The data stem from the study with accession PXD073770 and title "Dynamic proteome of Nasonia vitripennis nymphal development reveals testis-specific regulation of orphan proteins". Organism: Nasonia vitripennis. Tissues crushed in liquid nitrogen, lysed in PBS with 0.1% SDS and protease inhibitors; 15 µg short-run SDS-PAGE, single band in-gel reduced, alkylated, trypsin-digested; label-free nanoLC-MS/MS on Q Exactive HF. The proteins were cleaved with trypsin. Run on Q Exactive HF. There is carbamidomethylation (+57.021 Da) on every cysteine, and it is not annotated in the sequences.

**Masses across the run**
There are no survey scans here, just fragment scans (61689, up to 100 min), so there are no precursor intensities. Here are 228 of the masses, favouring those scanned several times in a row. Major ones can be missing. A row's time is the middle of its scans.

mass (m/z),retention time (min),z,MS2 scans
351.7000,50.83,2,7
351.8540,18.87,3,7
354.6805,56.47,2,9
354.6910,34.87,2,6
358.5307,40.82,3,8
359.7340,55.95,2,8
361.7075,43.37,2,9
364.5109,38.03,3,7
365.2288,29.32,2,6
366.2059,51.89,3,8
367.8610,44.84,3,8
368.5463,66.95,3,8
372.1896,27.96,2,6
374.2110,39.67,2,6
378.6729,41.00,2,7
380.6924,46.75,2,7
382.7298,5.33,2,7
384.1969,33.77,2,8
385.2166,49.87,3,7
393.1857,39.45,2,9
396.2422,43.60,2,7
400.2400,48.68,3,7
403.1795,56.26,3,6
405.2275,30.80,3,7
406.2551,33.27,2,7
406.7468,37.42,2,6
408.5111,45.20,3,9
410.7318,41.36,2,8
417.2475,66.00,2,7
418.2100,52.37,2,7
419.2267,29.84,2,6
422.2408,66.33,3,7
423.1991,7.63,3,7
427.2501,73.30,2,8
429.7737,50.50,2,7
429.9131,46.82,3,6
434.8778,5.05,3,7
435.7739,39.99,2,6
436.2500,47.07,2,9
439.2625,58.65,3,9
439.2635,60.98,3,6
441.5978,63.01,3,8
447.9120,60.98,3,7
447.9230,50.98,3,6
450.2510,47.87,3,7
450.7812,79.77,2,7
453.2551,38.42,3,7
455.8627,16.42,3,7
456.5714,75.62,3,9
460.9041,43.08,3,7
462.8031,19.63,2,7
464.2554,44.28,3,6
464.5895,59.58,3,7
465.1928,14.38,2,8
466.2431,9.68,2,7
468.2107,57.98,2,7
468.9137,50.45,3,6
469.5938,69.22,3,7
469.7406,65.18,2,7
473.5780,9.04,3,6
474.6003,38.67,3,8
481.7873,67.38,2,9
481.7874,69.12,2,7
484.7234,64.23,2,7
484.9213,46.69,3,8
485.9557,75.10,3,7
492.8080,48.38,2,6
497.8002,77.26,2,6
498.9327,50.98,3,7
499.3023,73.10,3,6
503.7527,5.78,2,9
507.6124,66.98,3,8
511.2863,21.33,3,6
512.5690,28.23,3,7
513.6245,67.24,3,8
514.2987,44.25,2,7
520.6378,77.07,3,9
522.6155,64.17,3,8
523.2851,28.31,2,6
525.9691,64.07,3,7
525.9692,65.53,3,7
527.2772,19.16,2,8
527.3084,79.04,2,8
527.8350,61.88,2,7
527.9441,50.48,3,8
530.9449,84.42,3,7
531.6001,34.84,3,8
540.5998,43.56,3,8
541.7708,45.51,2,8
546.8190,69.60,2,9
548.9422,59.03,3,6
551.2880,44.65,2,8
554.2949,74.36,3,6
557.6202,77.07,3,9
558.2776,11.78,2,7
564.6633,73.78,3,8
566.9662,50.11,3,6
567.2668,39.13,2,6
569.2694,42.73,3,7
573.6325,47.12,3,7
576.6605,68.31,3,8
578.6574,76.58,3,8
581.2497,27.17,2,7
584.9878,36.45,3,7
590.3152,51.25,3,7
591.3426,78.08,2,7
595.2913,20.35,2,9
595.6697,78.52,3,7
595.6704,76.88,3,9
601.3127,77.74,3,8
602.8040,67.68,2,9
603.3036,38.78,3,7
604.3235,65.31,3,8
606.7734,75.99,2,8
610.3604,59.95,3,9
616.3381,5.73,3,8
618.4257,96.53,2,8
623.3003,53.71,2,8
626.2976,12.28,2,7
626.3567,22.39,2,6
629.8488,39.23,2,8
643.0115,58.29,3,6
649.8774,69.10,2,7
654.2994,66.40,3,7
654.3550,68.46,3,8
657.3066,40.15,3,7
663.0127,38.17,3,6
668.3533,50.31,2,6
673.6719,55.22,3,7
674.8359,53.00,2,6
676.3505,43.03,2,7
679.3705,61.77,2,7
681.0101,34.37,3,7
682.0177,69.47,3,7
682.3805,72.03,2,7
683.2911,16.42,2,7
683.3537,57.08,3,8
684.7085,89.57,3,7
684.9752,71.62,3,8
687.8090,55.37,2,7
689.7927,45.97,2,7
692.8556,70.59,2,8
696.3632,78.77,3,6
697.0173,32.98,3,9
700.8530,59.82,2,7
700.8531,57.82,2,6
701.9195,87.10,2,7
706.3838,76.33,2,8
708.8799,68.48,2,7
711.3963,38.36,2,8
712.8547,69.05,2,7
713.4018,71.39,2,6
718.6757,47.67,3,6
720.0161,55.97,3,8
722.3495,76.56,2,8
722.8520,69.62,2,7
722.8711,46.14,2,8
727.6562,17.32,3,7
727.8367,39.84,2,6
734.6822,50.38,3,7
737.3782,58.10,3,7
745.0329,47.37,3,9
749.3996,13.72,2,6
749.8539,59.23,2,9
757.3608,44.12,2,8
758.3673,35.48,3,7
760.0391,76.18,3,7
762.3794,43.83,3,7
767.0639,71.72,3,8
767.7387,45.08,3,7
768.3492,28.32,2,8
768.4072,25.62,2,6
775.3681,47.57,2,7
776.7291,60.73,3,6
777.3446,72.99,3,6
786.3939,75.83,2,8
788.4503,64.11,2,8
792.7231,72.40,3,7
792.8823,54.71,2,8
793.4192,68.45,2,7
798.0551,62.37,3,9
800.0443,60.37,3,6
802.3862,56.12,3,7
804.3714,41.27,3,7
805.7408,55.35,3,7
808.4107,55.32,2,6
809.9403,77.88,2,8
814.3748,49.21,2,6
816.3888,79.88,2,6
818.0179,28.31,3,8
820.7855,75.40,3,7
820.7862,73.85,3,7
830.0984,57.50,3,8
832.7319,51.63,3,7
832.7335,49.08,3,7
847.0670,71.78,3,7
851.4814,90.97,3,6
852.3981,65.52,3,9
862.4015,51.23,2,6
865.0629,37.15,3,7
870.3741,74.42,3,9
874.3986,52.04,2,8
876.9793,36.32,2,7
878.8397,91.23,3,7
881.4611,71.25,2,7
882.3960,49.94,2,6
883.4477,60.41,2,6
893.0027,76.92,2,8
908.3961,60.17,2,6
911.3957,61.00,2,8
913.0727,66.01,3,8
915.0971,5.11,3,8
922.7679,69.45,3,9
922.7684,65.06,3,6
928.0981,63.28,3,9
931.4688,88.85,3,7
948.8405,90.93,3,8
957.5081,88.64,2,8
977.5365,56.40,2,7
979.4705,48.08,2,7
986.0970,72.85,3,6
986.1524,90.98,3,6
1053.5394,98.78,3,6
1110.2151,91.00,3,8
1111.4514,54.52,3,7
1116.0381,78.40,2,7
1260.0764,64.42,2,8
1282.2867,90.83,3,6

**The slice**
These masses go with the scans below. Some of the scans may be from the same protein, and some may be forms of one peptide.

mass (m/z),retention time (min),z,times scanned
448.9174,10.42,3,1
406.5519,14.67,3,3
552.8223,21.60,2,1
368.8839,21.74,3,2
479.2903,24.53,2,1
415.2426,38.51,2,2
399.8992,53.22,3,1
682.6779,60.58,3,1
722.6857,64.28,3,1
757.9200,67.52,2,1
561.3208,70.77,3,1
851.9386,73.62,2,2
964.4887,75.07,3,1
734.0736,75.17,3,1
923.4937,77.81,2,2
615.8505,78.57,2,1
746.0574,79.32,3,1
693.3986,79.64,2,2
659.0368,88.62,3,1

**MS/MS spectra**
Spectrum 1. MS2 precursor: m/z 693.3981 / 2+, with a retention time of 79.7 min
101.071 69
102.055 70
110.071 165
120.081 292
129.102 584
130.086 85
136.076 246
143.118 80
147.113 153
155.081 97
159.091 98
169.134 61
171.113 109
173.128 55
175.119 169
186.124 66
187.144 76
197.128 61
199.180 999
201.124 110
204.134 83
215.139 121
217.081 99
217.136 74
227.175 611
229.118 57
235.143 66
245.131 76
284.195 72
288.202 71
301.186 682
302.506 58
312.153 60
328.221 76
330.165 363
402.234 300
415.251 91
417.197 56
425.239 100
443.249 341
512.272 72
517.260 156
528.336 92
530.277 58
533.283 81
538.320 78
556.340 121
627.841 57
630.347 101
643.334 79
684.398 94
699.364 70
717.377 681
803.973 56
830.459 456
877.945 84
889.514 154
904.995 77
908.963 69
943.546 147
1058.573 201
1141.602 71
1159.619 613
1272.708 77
What each peak is:
* 147.11 = y1+
* 204.13 = y2+
* 301.19 = y3+
* 402.23 = y4+
* 517.26 = y5+
* 630.35 = y6+
* 717.38 = y7+
* 830.46 = y8+
* 943.55 = y9+
* 1058.57 = y10+
* 1159.62 = y11+
* 1272.71 = y12+
* 227.18 = b2+
* 328.22 = b3+
* 443.25 = b4+
* 129.10 = y1-H2O+
* 130.09 = y1-NH3+
* 186.12 = y2-H2O+
* 699.36 = y7-H2O+
* 1141.60 = y11-H2O+
* 425.24 = b4-H2O+
* 538.32 = b5-H2O+
* 199.18 = a2+
* 415.25 = a4+
* 684.40 = prec-H2O++
* 155.08 = int. PG
* 173.13 = int. IS-CO
* 187.14 = int. LT-CO
* 197.13 = int. LT-H2O
* 201.12 = int. IS
* 215.14 = int. LT
* 217.08 = int. TD
* 229.12 = int. DL
* 312.15 = int. LTD-H2O
* 330.17 = int. LTD
* 417.20 = int. SLDT
Assignment: ILTDLISLDTPGK [99%]
From: VOC domain-containing protein (100120111, A0A7M7GCU7)

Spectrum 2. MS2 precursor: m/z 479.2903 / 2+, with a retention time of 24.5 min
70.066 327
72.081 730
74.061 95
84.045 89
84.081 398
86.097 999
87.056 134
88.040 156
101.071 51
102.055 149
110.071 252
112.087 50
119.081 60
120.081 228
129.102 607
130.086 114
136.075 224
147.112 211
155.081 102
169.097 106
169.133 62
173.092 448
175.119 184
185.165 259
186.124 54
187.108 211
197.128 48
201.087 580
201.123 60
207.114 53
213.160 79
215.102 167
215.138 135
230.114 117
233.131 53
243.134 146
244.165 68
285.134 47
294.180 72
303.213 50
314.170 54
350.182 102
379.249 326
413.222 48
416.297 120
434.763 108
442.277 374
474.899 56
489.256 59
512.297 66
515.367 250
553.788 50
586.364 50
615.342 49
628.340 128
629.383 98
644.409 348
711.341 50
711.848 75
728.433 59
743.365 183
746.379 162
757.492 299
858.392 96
What each peak is:
* 147.11 = y1+
* 303.21 = y2+
* 416.30 = y3+
* 515.37 = y4+
* 644.41 = y5+
* 757.49 = y6+
* 379.25 = y6++
* 201.09 = b2+
* 314.17 = b3+
* 129.10 = y1-H2O+
* 130.09 = y1-NH3+
* 434.76 = y7-H2O++
* 173.09 = a2+
* 185.17 = int. VI-CO
* 213.16 = int. VI
* 215.14 = int. EL-CO
* 243.13 = int. EL
* 72.08 = immonium V
* 84.05 = immonium E-H2O
* 84.08 = immonium K-NH3
* 86.10 = immonium L/I
* 102.06 = immonium E
* 112.09 = immonium R-NH3
Assignment: AELEVIRK [99%]
From: VOC domain-containing protein (100120111, A0A7M7GCU7)

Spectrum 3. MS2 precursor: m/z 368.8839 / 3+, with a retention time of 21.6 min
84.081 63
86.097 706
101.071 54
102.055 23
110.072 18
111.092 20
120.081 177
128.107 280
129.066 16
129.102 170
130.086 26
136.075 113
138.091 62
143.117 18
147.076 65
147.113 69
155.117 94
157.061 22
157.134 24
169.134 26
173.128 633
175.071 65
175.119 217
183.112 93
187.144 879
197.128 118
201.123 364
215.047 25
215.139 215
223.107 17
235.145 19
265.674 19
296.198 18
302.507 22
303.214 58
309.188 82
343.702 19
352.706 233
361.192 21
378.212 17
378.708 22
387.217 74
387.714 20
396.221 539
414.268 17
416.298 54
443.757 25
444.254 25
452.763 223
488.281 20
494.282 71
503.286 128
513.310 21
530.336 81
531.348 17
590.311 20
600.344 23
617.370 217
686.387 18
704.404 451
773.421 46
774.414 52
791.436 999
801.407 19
What each peak is:
* 175.12 = y1+
* 303.21 = y2+
* 416.30 = y3+
* 530.34 = y4+
* 265.67 = y4++
* 617.37 = y5+
* 309.19 = y5++
* 704.40 = y6+
* 352.71 = y6++
* 791.44 = y7+
* 396.22 = y7++
* 452.76 = y8++
* 503.29 = y9++
* 201.12 = b2+
* 513.31 = y4-NH3+
* 600.34 = y5-NH3+
* 686.39 = y6-H2O+
* 343.70 = y6-H2O++
* 773.42 = y7-H2O+
* 774.41 = y7-NH3+
* 387.22 = y7-H2O++
* 443.76 = y8-H2O++
* 444.25 = y8-NH3++
* 494.28 = y9-H2O++
* 183.11 = b2-H2O+
* 296.20 = b3-H2O+
* 173.13 = a2+
* 147.08 = int. SS-CO
* 157.06 = int. SS-H2O
* 175.07 = int. SS
* 187.14 = int. TL-CO
* 197.13 = int. TL-H2O
* 215.14 = int. TL
* 84.08 = immonium K-NH3
* 86.10 = immonium L/I
Assignment: VTLSSSNLKR [99%]
From: VOC domain-containing protein (100120111, A0A7M7GCU7)

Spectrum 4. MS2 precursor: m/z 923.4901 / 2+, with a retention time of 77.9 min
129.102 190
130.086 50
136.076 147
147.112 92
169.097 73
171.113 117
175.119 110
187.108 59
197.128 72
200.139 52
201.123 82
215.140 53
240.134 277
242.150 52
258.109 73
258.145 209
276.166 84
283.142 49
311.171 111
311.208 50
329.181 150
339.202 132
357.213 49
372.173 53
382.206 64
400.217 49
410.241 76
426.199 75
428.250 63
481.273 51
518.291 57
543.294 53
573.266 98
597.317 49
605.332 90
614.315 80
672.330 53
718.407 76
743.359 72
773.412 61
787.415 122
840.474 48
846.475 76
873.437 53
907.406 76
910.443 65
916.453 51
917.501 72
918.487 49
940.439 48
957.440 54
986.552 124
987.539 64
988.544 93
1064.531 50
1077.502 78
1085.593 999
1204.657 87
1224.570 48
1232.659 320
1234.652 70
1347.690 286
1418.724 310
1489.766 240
What each peak is:
* 175.12 = y1+
* 276.17 = y2+
* 518.29 = y4+
* 605.33 = y5+
* 718.41 = y6+
* 846.48 = y7+
* 917.50 = y8+
* 988.54 = y9+
* 1085.59 = y10+
* 543.29 = y10++
* 1232.66 = y11+
* 1347.69 = y12+
* 1418.72 = y13+
* 1489.77 = y14+
* 171.11 = b2+
* 258.15 = b3+
* 357.21 = b4+
* 428.25 = b5+
* 614.32 = b7+
* 240.13 = b3-H2O+
* 339.20 = b4-H2O+
* 410.24 = b5-H2O+
* 481.27 = b6-H2O+
* 169.10 = int. PA
* 187.11 = int. SV
* 201.12 = int. LS
* 242.15 = int. QL
* 258.11 = int. AAD
* 311.17 = int. QLS-H2O
* 329.18 = int. QLS
* 400.22 = int. AQLS
Assignment: VASVAADFPAAQLSLETR [99%]
From: deoxyribose-phosphate aldolase (100113522, A0A7M7LR85)

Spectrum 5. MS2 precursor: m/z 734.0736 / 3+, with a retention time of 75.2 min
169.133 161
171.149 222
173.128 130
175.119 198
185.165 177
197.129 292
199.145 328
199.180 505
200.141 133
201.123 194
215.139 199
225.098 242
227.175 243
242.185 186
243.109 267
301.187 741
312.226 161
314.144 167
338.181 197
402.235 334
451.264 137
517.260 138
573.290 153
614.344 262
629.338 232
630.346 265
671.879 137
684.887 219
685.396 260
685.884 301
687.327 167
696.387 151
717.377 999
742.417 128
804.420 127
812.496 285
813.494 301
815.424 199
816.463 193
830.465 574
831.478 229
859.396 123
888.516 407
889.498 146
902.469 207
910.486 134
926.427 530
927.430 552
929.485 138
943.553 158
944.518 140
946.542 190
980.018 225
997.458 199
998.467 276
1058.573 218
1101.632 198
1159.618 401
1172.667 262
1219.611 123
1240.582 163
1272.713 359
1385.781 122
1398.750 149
Against scan 1, this peptide measures about 814.42 Da heavier. Recurring here: scan 1's y5+, y6+, y7+, y8+, y9+, y10+, y11+ and y12+.
What each peak is:
* 301.19 = y3+
* 402.24 = y4+
* 517.26 = y5+
* 630.35 = y6+
* 717.38 = y7+
* 830.47 = y8+
* 943.55 = y9+
* 1058.57 = y10+
* 1159.62 = y11+
* 1272.71 = y12+
* 1385.78 = y13+
* 980.02 = y18++
* 242.19 = b2+
* 573.29 = b5+
* 687.33 = b6+
* 815.42 = b7+
* 629.34 = b11++
* 685.88 = b12++
* 742.42 = b13++
* 684.89 = y13-NH3++
* 910.49 = b8-H2O+
Assignment: IKDTDNKILTDLISLDTPGK [99%]
From: VOC domain-containing protein (100120111, A0A7M7GCU7)

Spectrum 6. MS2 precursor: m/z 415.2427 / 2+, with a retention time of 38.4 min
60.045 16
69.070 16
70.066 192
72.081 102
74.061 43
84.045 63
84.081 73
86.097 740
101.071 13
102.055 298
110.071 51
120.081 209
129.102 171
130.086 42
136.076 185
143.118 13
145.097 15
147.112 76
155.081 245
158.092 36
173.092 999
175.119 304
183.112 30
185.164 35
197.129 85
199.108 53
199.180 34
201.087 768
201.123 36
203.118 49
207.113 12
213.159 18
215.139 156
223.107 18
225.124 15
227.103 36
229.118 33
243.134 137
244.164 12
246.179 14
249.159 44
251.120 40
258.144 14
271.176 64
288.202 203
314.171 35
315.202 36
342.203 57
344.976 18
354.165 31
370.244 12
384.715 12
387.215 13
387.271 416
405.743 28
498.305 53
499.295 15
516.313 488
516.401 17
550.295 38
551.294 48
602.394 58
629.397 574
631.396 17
Against scan 2, the neutral mass is about 128.10 Da lighter. The peaks in common include scan 2's b2+ and b3+. Moved by the same mass: scan 2's y2+ to 175.12 (y1+ here), y3+ to 288.20 (y2+ here), y4+ to 387.27 (y3+ here), y5+ to 516.31 (y4+ here), y6+ to 629.40 (y5+ here).
What each peak is:
* 175.12 = y1+
* 288.20 = y2+
* 387.27 = y3+
* 516.31 = y4+
* 629.40 = y5+
* 315.20 = y5++
* 201.09 = b2+
* 314.17 = b3+
* 158.09 = y1-NH3+
* 271.18 = y2-NH3+
* 370.24 = y3-NH3+
* 498.31 = y4-H2O+
* 173.09 = a2+
* 185.16 = int. VI-CO
* 201.12 = int. EV-CO
* 213.16 = int. VI
* 215.14 = int. EL-CO
* 225.12 = int. EL-H2O
* 229.12 = int. EV
* 243.13 = int. EL
* 342.20 = int. LEV
* 72.08 = immonium V
* 84.05 = immonium E-H2O
* 86.10 = immonium L/I
* 102.06 = immonium E
Assignment: AELEVIR [99%]
From: VOC domain-containing protein (100120111, A0A7M7GCU7)

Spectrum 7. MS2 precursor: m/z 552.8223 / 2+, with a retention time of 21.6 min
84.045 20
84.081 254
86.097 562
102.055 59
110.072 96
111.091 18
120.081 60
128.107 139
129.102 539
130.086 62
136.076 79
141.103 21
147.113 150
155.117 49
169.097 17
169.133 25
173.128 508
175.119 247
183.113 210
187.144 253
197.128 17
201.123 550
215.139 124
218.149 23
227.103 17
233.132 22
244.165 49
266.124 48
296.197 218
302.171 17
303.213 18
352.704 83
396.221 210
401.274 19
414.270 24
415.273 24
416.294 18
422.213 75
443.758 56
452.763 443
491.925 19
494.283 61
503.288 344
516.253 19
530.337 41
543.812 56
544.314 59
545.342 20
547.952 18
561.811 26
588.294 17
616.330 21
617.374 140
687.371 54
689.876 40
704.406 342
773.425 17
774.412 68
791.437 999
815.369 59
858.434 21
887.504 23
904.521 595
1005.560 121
The same neutral mass as scan 3, in a different charge state and at about the same time. Recurring here: that scan's y4+, y5+, y6+, y6++, y7+, y7++, y8++ and y9++.
What each peak is:
* 175.12 = y1+
* 303.21 = y2+
* 416.29 = y3+
* 530.34 = y4+
* 617.37 = y5+
* 704.41 = y6+
* 352.70 = y6++
* 791.44 = y7+
* 396.22 = y7++
* 904.52 = y8+
* 452.76 = y8++
* 1005.56 = y9+
* 503.29 = y9++
* 201.12 = b2+
* 687.37 = y6-NH3+
* 773.43 = y7-H2O+
* 774.41 = y7-NH3+
* 887.50 = y8-NH3+
* 443.76 = y8-H2O++
* 494.28 = y9-H2O++
* 183.11 = b2-H2O+
* 296.20 = b3-H2O+
* 173.13 = a2+
* 543.81 = prec-H2O++
* 544.31 = prec-NH3++
* 187.14 = int. TL-CO
* 197.13 = int. TL-H2O
* 215.14 = int. TL
* 302.17 = int. TLS
* 84.08 = immonium K-NH3
* 86.10 = immonium L/I
Assignment: VTLSSSNLKR [99%]
From: VOC domain-containing protein (100120111, A0A7M7GCU7)

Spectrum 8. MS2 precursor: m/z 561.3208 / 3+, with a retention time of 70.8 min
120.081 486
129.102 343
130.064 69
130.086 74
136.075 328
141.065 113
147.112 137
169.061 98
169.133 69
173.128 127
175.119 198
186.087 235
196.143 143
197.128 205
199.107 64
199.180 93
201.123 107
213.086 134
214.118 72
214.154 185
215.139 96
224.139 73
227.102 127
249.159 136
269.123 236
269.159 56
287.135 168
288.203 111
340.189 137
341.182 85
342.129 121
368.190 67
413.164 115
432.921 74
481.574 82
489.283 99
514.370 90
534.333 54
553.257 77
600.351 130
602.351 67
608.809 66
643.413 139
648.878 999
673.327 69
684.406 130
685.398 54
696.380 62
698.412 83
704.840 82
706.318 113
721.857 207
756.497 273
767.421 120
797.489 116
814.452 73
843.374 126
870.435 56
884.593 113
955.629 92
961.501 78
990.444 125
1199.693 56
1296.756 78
What each peak is:
* 175.12 = y1+
* 288.20 = y2+
* 514.37 = y4+
* 643.41 = y5+
* 756.50 = y6+
* 884.59 = y7+
* 955.63 = y8+
* 1199.69 = y10+
* 600.35 = y10++
* 1296.76 = y11+
* 648.88 = y11++
* 698.41 = y12++
* 186.09 = b2+
* 287.14 = b3+
* 169.06 = b2-NH3+
* 269.12 = b3-H2O+
* 368.19 = b4-H2O+
* 342.13 = int. PDE
* 413.16 = int. PDEA
Assignment: ANTVPDEAKLELLLR [99%]
From: deoxyribose-phosphate aldolase (100113522, A0A7M7LR85)

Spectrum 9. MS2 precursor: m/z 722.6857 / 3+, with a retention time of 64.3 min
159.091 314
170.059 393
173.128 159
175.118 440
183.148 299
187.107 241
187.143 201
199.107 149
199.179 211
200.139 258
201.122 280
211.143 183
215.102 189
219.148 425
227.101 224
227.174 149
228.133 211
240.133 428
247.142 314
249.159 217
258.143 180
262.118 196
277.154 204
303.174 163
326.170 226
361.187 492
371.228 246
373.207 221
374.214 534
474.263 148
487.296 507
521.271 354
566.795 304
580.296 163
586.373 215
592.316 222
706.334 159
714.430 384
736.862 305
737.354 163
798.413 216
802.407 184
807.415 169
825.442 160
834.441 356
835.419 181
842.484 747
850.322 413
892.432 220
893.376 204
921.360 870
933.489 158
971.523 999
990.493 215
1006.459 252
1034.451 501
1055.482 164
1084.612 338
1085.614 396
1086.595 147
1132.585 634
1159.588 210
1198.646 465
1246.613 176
What each peak is:
* 521.27 = y5+
* 592.32 = y6+
* 361.19 = y7++
* 834.44 = y8+
* 892.43 = y16++
* 990.49 = y18++
* 159.09 = immonium W
Assignment: WPVEEQ[+0.9840]DGKYVLEAPGGYK [75%]
From: VOC domain-containing protein (100120111, A0A7M7GCU7), if the peptide is right

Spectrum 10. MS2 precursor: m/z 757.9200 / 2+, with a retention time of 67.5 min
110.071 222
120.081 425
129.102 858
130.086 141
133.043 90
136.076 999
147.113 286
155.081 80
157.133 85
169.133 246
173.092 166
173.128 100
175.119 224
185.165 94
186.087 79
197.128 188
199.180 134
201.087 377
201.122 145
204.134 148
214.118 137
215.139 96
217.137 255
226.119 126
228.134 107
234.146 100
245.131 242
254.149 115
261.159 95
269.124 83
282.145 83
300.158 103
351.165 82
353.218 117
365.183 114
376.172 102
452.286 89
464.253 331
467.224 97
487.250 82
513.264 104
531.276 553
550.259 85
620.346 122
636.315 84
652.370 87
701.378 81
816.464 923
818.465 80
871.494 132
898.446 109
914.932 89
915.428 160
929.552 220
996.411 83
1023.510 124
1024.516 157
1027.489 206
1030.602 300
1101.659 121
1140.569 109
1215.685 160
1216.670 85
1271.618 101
What each peak is:
* 147.11 = y1+
* 234.15 = y2+
* 365.18 = y3+
* 464.25 = y4+
* 620.35 = y6+
* 816.46 = y8+
* 929.55 = y9+
* 1030.60 = y10+
* 1215.69 = y12+
* 201.09 = b2+
* 300.16 = b3+
* 129.10 = y1-H2O+
* 130.09 = y1-NH3+
* 282.15 = b3-H2O+
* 467.22 = b5-H2O+
* 173.09 = a2+
* 254.15 = int. PVG
* 353.22 = int. PVGV
* 452.29 = int. PVGVV
Assignment: EAVNATLPVGVVMSK [99%]
From: deoxyribose-phosphate aldolase (100113522, A0A7M7LR85)

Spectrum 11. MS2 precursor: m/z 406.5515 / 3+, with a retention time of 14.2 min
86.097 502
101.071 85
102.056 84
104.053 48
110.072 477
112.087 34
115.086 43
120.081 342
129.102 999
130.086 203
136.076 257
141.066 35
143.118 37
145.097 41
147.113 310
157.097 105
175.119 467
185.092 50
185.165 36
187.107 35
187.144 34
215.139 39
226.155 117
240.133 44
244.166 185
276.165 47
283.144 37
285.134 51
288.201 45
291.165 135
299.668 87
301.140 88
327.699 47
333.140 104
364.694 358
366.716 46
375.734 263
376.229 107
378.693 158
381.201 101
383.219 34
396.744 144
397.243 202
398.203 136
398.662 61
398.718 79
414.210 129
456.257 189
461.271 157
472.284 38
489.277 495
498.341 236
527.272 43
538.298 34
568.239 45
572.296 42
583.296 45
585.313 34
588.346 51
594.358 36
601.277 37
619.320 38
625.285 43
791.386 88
What each peak is:
* 147.11 = y1+
* 291.17 = y3+
* 461.27 = y5+
* 299.67 = y6++
* 381.20 = y7++
* 456.26 = b4+
* 619.32 = b5+
* 378.69 = b6++
* 414.21 = b7++
* 129.10 = y1-H2O+
* 130.09 = y1-NH3+
* 187.11 = y2-NH3+
* 86.10 = immonium L/I
* 110.07 = immonium H
* 112.09 = immonium R-NH3
* 136.08 = immonium Y
Assignment: AIRDYHAVSGK as its M+1 isotope [99%]
From: deoxyribose-phosphate aldolase (100113522, A0A7M7LR85)

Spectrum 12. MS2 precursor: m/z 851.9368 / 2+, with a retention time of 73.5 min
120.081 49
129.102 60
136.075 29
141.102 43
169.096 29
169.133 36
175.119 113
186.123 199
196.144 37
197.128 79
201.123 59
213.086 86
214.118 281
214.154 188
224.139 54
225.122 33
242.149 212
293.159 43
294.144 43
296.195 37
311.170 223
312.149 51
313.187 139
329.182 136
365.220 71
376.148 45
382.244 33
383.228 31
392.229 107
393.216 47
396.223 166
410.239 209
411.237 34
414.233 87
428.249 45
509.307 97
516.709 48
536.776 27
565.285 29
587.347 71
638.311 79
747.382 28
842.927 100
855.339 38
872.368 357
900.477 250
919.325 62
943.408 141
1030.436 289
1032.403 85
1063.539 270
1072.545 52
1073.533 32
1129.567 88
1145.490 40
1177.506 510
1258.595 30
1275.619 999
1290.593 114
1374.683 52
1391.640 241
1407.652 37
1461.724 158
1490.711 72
What each peak is:
* 175.12 = y1+
* 587.35 = y5+
* 900.48 = y8+
* 1063.54 = y9+
* 1275.62 = y11+
* 638.31 = y11++
* 1374.68 = y12+
* 1461.72 = y13+
* 242.15 = b2+
* 329.18 = b3+
* 428.25 = b4+
* 1258.60 = y11-NH3+
* 224.14 = b2-H2O+
* 225.12 = b2-NH3+
* 311.17 = b3-H2O+
* 410.24 = b4-H2O+
* 214.15 = a2+
* 842.93 = prec-H2O++
* 169.13 = int. VP-CO
* 197.13 = int. VP
* 201.12 = int. LS
* 213.09 = int. PD
* 376.15 = int. PDY
* 136.08 = immonium Y
Assignment: QLSVPDYPSEAILDR [99%]
From: VOC domain-containing protein (100120111, A0A7M7GCU7)
Probable second peptide in the scan: DM[+15.9949]HGDSPYLIMFGPDICGPGTKK, charge 3, m/z 851.39; its peaks: y7+ 747.38, b8+ 919.33, b9+ 1032.40, y10+ 1072.55, y11+ 1129.57, b10+ 1145.49

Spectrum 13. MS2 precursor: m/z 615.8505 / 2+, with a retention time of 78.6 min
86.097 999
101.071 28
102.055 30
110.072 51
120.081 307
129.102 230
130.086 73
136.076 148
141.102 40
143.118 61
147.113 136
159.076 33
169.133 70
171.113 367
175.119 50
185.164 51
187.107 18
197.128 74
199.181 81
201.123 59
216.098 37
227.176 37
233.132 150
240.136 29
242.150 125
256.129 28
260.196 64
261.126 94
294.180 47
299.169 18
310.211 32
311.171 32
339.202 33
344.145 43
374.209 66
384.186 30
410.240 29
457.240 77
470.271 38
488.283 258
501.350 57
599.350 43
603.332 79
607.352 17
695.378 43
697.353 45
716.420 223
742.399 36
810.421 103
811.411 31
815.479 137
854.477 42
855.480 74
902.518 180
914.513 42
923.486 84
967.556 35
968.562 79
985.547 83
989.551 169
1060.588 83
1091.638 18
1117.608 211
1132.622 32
What each peak is:
* 147.11 = y1+
* 260.20 = y2+
* 603.33 = y5+
* 716.42 = y6+
* 815.48 = y7+
* 902.52 = y8+
* 989.55 = y9+
* 1060.59 = y10+
* 1117.61 = y11+
* 171.11 = b2+
* 242.15 = b3+
* 129.10 = y1-H2O+
* 130.09 = y1-NH3+
* 311.17 = b4-H2O+
* 143.12 = a2+
* 159.08 = int. AS
* 187.11 = int. SV
* 199.18 = int. II-CO
* 216.10 = int. GAS
* 227.18 = int. II
* 344.15 = int. LDD
* 86.10 = immonium L/I
Assignment: IGASSVLDDIIK [99%]
From: deoxyribose-phosphate aldolase (100113522, A0A7M7LR85)

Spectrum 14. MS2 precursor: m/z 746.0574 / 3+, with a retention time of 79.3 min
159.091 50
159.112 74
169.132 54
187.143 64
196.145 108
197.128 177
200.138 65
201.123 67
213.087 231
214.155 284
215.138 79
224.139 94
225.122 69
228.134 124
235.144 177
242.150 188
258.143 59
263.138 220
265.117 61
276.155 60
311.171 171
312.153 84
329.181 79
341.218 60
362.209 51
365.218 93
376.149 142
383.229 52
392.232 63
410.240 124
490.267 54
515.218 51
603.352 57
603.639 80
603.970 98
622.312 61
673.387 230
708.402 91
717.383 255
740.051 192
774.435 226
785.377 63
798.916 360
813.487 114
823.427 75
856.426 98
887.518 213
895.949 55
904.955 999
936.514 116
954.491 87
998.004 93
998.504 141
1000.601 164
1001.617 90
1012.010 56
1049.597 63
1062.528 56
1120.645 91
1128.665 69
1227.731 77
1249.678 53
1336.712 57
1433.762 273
Relative to scan 12, the neutral mass is about 533.29 Da heavier. Shared peaks include scan 12's b2+ and b3+. Moved by the same mass, divided by the ion's charge: that scan's y1+ to 708.40 (y5+ here), y5+ to 1120.65 (y9+ here), y8+ to 1433.76 (y12+ here), y11++ to 904.96 (y15++ here).
What each peak is:
* 276.16 = y2+
* 708.40 = y5+
* 823.43 = y6+
* 936.51 = y7+
* 1049.60 = y8+
* 1120.65 = y9+
* 1249.68 = y10+
* 1336.71 = y11+
* 1433.76 = y12+
* 717.38 = y12++
* 798.92 = y13++
* 856.43 = y14++
* 904.96 = y15++
* 954.49 = y16++
* 998.00 = y17++
* 242.15 = b2+
* 329.18 = b3+
* 258.14 = y2-H2O+
* 895.95 = y15-H2O++
* 224.14 = b2-H2O+
* 225.12 = b2-NH3+
* 311.17 = b3-H2O+
* 312.15 = b3-NH3+
* 410.24 = b4-H2O+
* 622.31 = b6-H2O+
* 785.38 = b7-H2O+
* 214.16 = a2+
* 740.05 = prec-H2O+++
* 169.13 = int. VP-CO
* 197.13 = int. VP
* 201.12 = int. LS
* 213.09 = int. PD
* 376.15 = int. PDY
* 998.50 = y17++ iso1
Assignment: QLSVPDYPSEAILDRYIEK [99%]
From: VOC domain-containing protein (100120111, A0A7M7GCU7)

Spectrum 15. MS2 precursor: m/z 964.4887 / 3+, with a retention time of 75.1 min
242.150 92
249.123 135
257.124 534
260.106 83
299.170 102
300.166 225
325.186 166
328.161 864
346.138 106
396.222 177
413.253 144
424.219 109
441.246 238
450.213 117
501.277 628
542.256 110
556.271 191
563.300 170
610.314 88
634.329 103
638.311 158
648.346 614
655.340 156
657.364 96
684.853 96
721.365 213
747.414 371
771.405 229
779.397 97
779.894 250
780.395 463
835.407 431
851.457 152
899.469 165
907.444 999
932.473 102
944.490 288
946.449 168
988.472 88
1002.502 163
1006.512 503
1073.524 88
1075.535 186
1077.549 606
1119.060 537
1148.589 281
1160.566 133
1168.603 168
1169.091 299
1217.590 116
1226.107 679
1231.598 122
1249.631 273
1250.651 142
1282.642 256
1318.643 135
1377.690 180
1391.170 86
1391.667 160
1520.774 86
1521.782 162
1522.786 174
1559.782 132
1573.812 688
What each peak is:
* 501.28 = y5+
* 648.35 = y6+
* 747.41 = y7+
* 907.44 = y8+
* 1006.51 = y9+
* 1077.55 = y10+
* 1148.59 = y11+
* 1249.63 = y12+
* 1377.69 = y13+
* 1573.81 = y15+
* 851.46 = y16++
* 944.49 = y18++
* 1075.54 = y20++
* 1119.06 = y21++
* 1226.11 = y23++
* 1282.64 = y24++
* 257.12 = b3+
* 328.16 = b4+
* 441.25 = b5+
* 556.27 = b6+
* 655.34 = b7+
* 1217.59 = y23-NH3++
* 424.22 = b5-NH3+
* 638.31 = b7-NH3+
* 300.17 = a4+
* 413.25 = a5+
* 242.15 = int. AAV
* 260.11 = int. VC
* 299.17 = int. NAI
* 325.19 = int. PVQ
Assignment: AANAIDVSFDGEKPVQTAAVCVFPASAR [90%]
From: deoxyribose-phosphate aldolase (100113522, A0A7M7LR85)

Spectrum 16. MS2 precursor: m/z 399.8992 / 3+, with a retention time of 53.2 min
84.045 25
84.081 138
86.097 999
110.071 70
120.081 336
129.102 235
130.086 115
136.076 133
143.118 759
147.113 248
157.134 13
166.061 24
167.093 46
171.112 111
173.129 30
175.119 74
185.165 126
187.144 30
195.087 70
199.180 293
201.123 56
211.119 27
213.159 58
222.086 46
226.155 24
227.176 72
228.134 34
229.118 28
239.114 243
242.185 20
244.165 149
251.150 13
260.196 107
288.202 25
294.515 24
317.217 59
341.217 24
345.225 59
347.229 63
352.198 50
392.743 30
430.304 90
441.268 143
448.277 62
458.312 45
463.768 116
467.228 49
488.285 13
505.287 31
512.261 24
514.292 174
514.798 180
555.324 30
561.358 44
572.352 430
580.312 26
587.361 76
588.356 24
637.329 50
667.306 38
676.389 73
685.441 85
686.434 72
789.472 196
What each peak is:
* 147.11 = y1+
* 260.20 = y2+
* 347.23 = y3+
* 448.28 = y4+
* 561.36 = y5+
* 676.39 = y6+
* 789.47 = y7+
* 463.77 = y8++
* 514.29 = y9++
* 171.11 = b2+
* 637.33 = b6+
* 129.10 = y1-H2O+
* 130.09 = y1-NH3+
* 242.19 = y2-H2O+
* 505.29 = y9-H2O++
* 143.12 = a2+
* 244.17 = a3+
* 173.13 = int. SL-CO
* 201.12 = int. SL
* 211.12 = int. TH-CO
* 229.12 = int. LD
* 239.11 = int. TH
* 251.15 = int. HL
* 352.20 = int. ITH
* 467.23 = int. THLD
* 84.08 = immonium K-NH3
* 86.10 = immonium L/I
* 110.07 = immonium H
* 514.80 = y9++ iso1
Assignment: GITHLDLTSLK [99%]
From: deoxyribose-phosphate aldolase (100113522, A0A7M7LR85)

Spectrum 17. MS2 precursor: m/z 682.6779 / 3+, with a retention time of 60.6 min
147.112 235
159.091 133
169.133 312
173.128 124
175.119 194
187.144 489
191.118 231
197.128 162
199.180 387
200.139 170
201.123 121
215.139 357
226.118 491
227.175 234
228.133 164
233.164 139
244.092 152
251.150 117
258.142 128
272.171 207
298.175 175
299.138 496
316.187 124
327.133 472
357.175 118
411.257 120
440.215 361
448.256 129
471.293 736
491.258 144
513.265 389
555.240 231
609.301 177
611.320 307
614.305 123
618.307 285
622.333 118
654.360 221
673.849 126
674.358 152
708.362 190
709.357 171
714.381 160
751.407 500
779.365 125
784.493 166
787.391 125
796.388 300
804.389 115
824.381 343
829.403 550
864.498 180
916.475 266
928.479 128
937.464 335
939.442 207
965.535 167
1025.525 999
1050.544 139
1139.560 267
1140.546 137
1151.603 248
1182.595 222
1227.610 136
What each peak is:
* 147.11 = y1+
* 471.29 = y4+
* 714.38 = y6+
* 829.40 = y7+
* 928.48 = y8+
* 1025.53 = y9+
* 513.27 = y9++
* 327.13 = b2+
* 440.22 = b3+
* 796.39 = b6+
* 258.14 = y2-NH3+
* 779.37 = b6-NH3+
* 299.14 = a2+
* 357.18 = int. INE
* 555.24 = int. PVDQD
Assignment: YYIINEPQPVDQDPVQK [99%]
From: VOC domain-containing protein (100120111, A0A7M7GCU7)
Probable second peptide in the scan: TLTIIDSGIGM[+15.9949]TK, charge 2, m/z 683.37; its peaks: b2+ 215.14, b3+ 316.19, y7+ 709.36, y8+ 824.38, y9+ 937.46, y10+ 1050.54, y11+ 1151.60

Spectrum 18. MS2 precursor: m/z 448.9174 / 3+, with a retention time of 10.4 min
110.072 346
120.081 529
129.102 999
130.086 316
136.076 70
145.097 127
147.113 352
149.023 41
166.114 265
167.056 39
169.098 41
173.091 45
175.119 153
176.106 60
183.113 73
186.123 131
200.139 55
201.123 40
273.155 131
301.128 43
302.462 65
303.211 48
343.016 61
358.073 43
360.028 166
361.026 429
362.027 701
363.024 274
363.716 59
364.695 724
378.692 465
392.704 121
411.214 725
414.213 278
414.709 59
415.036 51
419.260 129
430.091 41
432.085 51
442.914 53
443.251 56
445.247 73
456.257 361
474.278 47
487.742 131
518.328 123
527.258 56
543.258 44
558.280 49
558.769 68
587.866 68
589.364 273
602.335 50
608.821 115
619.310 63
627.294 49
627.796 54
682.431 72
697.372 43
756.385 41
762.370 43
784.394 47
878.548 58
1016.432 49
What each peak is:
* 147.11 = y1+
* 419.26 = y4+
* 518.33 = y5+
* 589.36 = y6+
* 363.72 = y7++
* 445.25 = y8++
* 456.26 = b4+
* 619.31 = b5+
* 756.39 = b6+
* 378.69 = b6++
* 414.21 = b7++
* 129.10 = y1-H2O+
* 130.09 = y1-NH3+
* 527.26 = b10-NH3++
* 442.91 = prec-H2O+++
* 273.16 = int. SGK
* 110.07 = immonium H
* 136.08 = immonium Y
* 443.25 = prec-H2O+++ iso1
Assignment: AIRDYHAVSGKK [99%]
From: deoxyribose-phosphate aldolase (100113522, A0A7M7LR85)

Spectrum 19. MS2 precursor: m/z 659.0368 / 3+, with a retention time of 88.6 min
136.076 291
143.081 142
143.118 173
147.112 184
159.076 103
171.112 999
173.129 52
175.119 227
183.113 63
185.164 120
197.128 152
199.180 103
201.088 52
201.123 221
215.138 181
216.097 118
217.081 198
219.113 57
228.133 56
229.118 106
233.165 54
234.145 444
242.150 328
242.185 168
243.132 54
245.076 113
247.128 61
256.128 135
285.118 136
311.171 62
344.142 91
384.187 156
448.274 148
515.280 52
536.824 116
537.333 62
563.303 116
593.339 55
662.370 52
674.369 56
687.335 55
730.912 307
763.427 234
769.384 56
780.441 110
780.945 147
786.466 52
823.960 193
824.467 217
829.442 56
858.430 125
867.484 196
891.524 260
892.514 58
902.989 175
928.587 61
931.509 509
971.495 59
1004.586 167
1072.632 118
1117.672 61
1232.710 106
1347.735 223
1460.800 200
Relative to scan 13, the neutral mass is about 744.40 Da heavier. Shared peaks include scan 13's b2+ and b3+. Shifted by that mass: scan 13's y1+ to 891.52 (y8+ here), y2+ to 1004.59 (y9+ here), y5+ to 1347.74 (y12+ here), y6+ to 1460.80 (y13+ here).
What each peak is:
* 234.15 = y2+
* 448.27 = y4+
* 563.30 = y5+
* 662.37 = y6+
* 763.43 = y7+
* 891.52 = y8+
* 1004.59 = y9+
* 1117.67 = y10+
* 1232.71 = y11+
* 1347.74 = y12+
* 674.37 = y12++
* 1460.80 = y13+
* 730.91 = y13++
* 780.44 = y14++
* 823.96 = y15++
* 867.48 = y16++
* 902.99 = y17++
* 931.51 = y18++
* 171.11 = b2+
* 242.15 = b3+
* 515.28 = b6+
* 858.43 = b9+
* 971.50 = b10+
* 311.17 = b4-H2O+
* 143.12 = a2+
* 159.08 = int. AS
* 173.13 = int. TV-CO
* 183.11 = int. TV-H2O
* 197.13 = int. TL-H2O
* 201.12 = int. TV
* 215.14 = int. TL
* 216.10 = int. GAS
* 217.08 = int. DT
* 229.12 = int. LD
* 242.19 = int. IK
* 344.14 = int. LDD
* 780.95 = y14++ iso1
* 824.47 = y15++ iso1
Assignment: IGASSVLDDIIKTVDTLKS [99%]
From: deoxyribose-phosphate aldolase (100113522, A0A7M7LR85)

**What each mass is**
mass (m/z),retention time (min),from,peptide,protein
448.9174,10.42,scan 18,AIRDYHAVSGKK,deoxyribose-phosphate aldolase (A0A7M7LR85)
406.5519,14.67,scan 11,AIRDYHAVSGK as its M+1 isotope,deoxyribose-phosphate aldolase (A0A7M7LR85)
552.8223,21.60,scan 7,VTLSSSNLKR,VOC domain-containing protein (A0A7M7GCU7)
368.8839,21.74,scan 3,VTLSSSNLKR,VOC domain-containing protein (A0A7M7GCU7)
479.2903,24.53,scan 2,AELEVIRK,VOC domain-containing protein (A0A7M7GCU7)
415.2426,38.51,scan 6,AELEVIR,VOC domain-containing protein (A0A7M7GCU7)
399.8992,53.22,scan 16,GITHLDLTSLK,deoxyribose-phosphate aldolase (A0A7M7LR85)
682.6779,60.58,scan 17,YYIINEPQPVDQDPVQK,VOC domain-containing protein (A0A7M7GCU7)
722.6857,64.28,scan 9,WPVEEQ[+0.9840]DGKYVLEAPGGYK (uncertain),"VOC domain-containing protein (A0A7M7GCU7), if the peptide is right"
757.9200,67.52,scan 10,EAVNATLPVGVVMSK,deoxyribose-phosphate aldolase (A0A7M7LR85)
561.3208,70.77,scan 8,ANTVPDEAKLELLLR,deoxyribose-phosphate aldolase (A0A7M7LR85)
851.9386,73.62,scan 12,QLSVPDYPSEAILDR,VOC domain-containing protein (A0A7M7GCU7)
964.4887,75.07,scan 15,AANAIDVSFDGEKPVQTAAVCVFPASAR,deoxyribose-phosphate aldolase (A0A7M7LR85)
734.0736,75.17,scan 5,IKDTDNKILTDLISLDTPGK,VOC domain-containing protein (A0A7M7GCU7)
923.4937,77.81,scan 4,VASVAADFPAAQLSLETR,deoxyribose-phosphate aldolase (A0A7M7LR85)
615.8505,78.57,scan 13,IGASSVLDDIIK,deoxyribose-phosphate aldolase (A0A7M7LR85)
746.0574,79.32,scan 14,QLSVPDYPSEAILDRYIEK,VOC domain-containing protein (A0A7M7GCU7)
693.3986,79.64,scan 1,ILTDLISLDTPGK,VOC domain-containing protein (A0A7M7GCU7)
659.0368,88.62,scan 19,IGASSVLDDIIKTVDTLKS,deoxyribose-phosphate aldolase (A0A7M7LR85)

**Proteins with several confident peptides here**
- Scans 1, 2, 3, 5, 6, 7, 12, 14 and 17: 8 peptides of VOC domain-containing protein (100120111, A0A7M7GCU7). These scans cover residues 124-150, 207-214, 216-235 and 261-279 of its 285 residues. Scan 9 may belong here too.
- Scans 4, 8, 10, 11, 13, 15, 16, 18 and 19: 9 peptides of deoxyribose-phosphate aldolase (100113522, A0A7M7LR85). These scans cover residues 36-61, 76-103, 120-137, 222-248 and 286-304 of its 304 residues.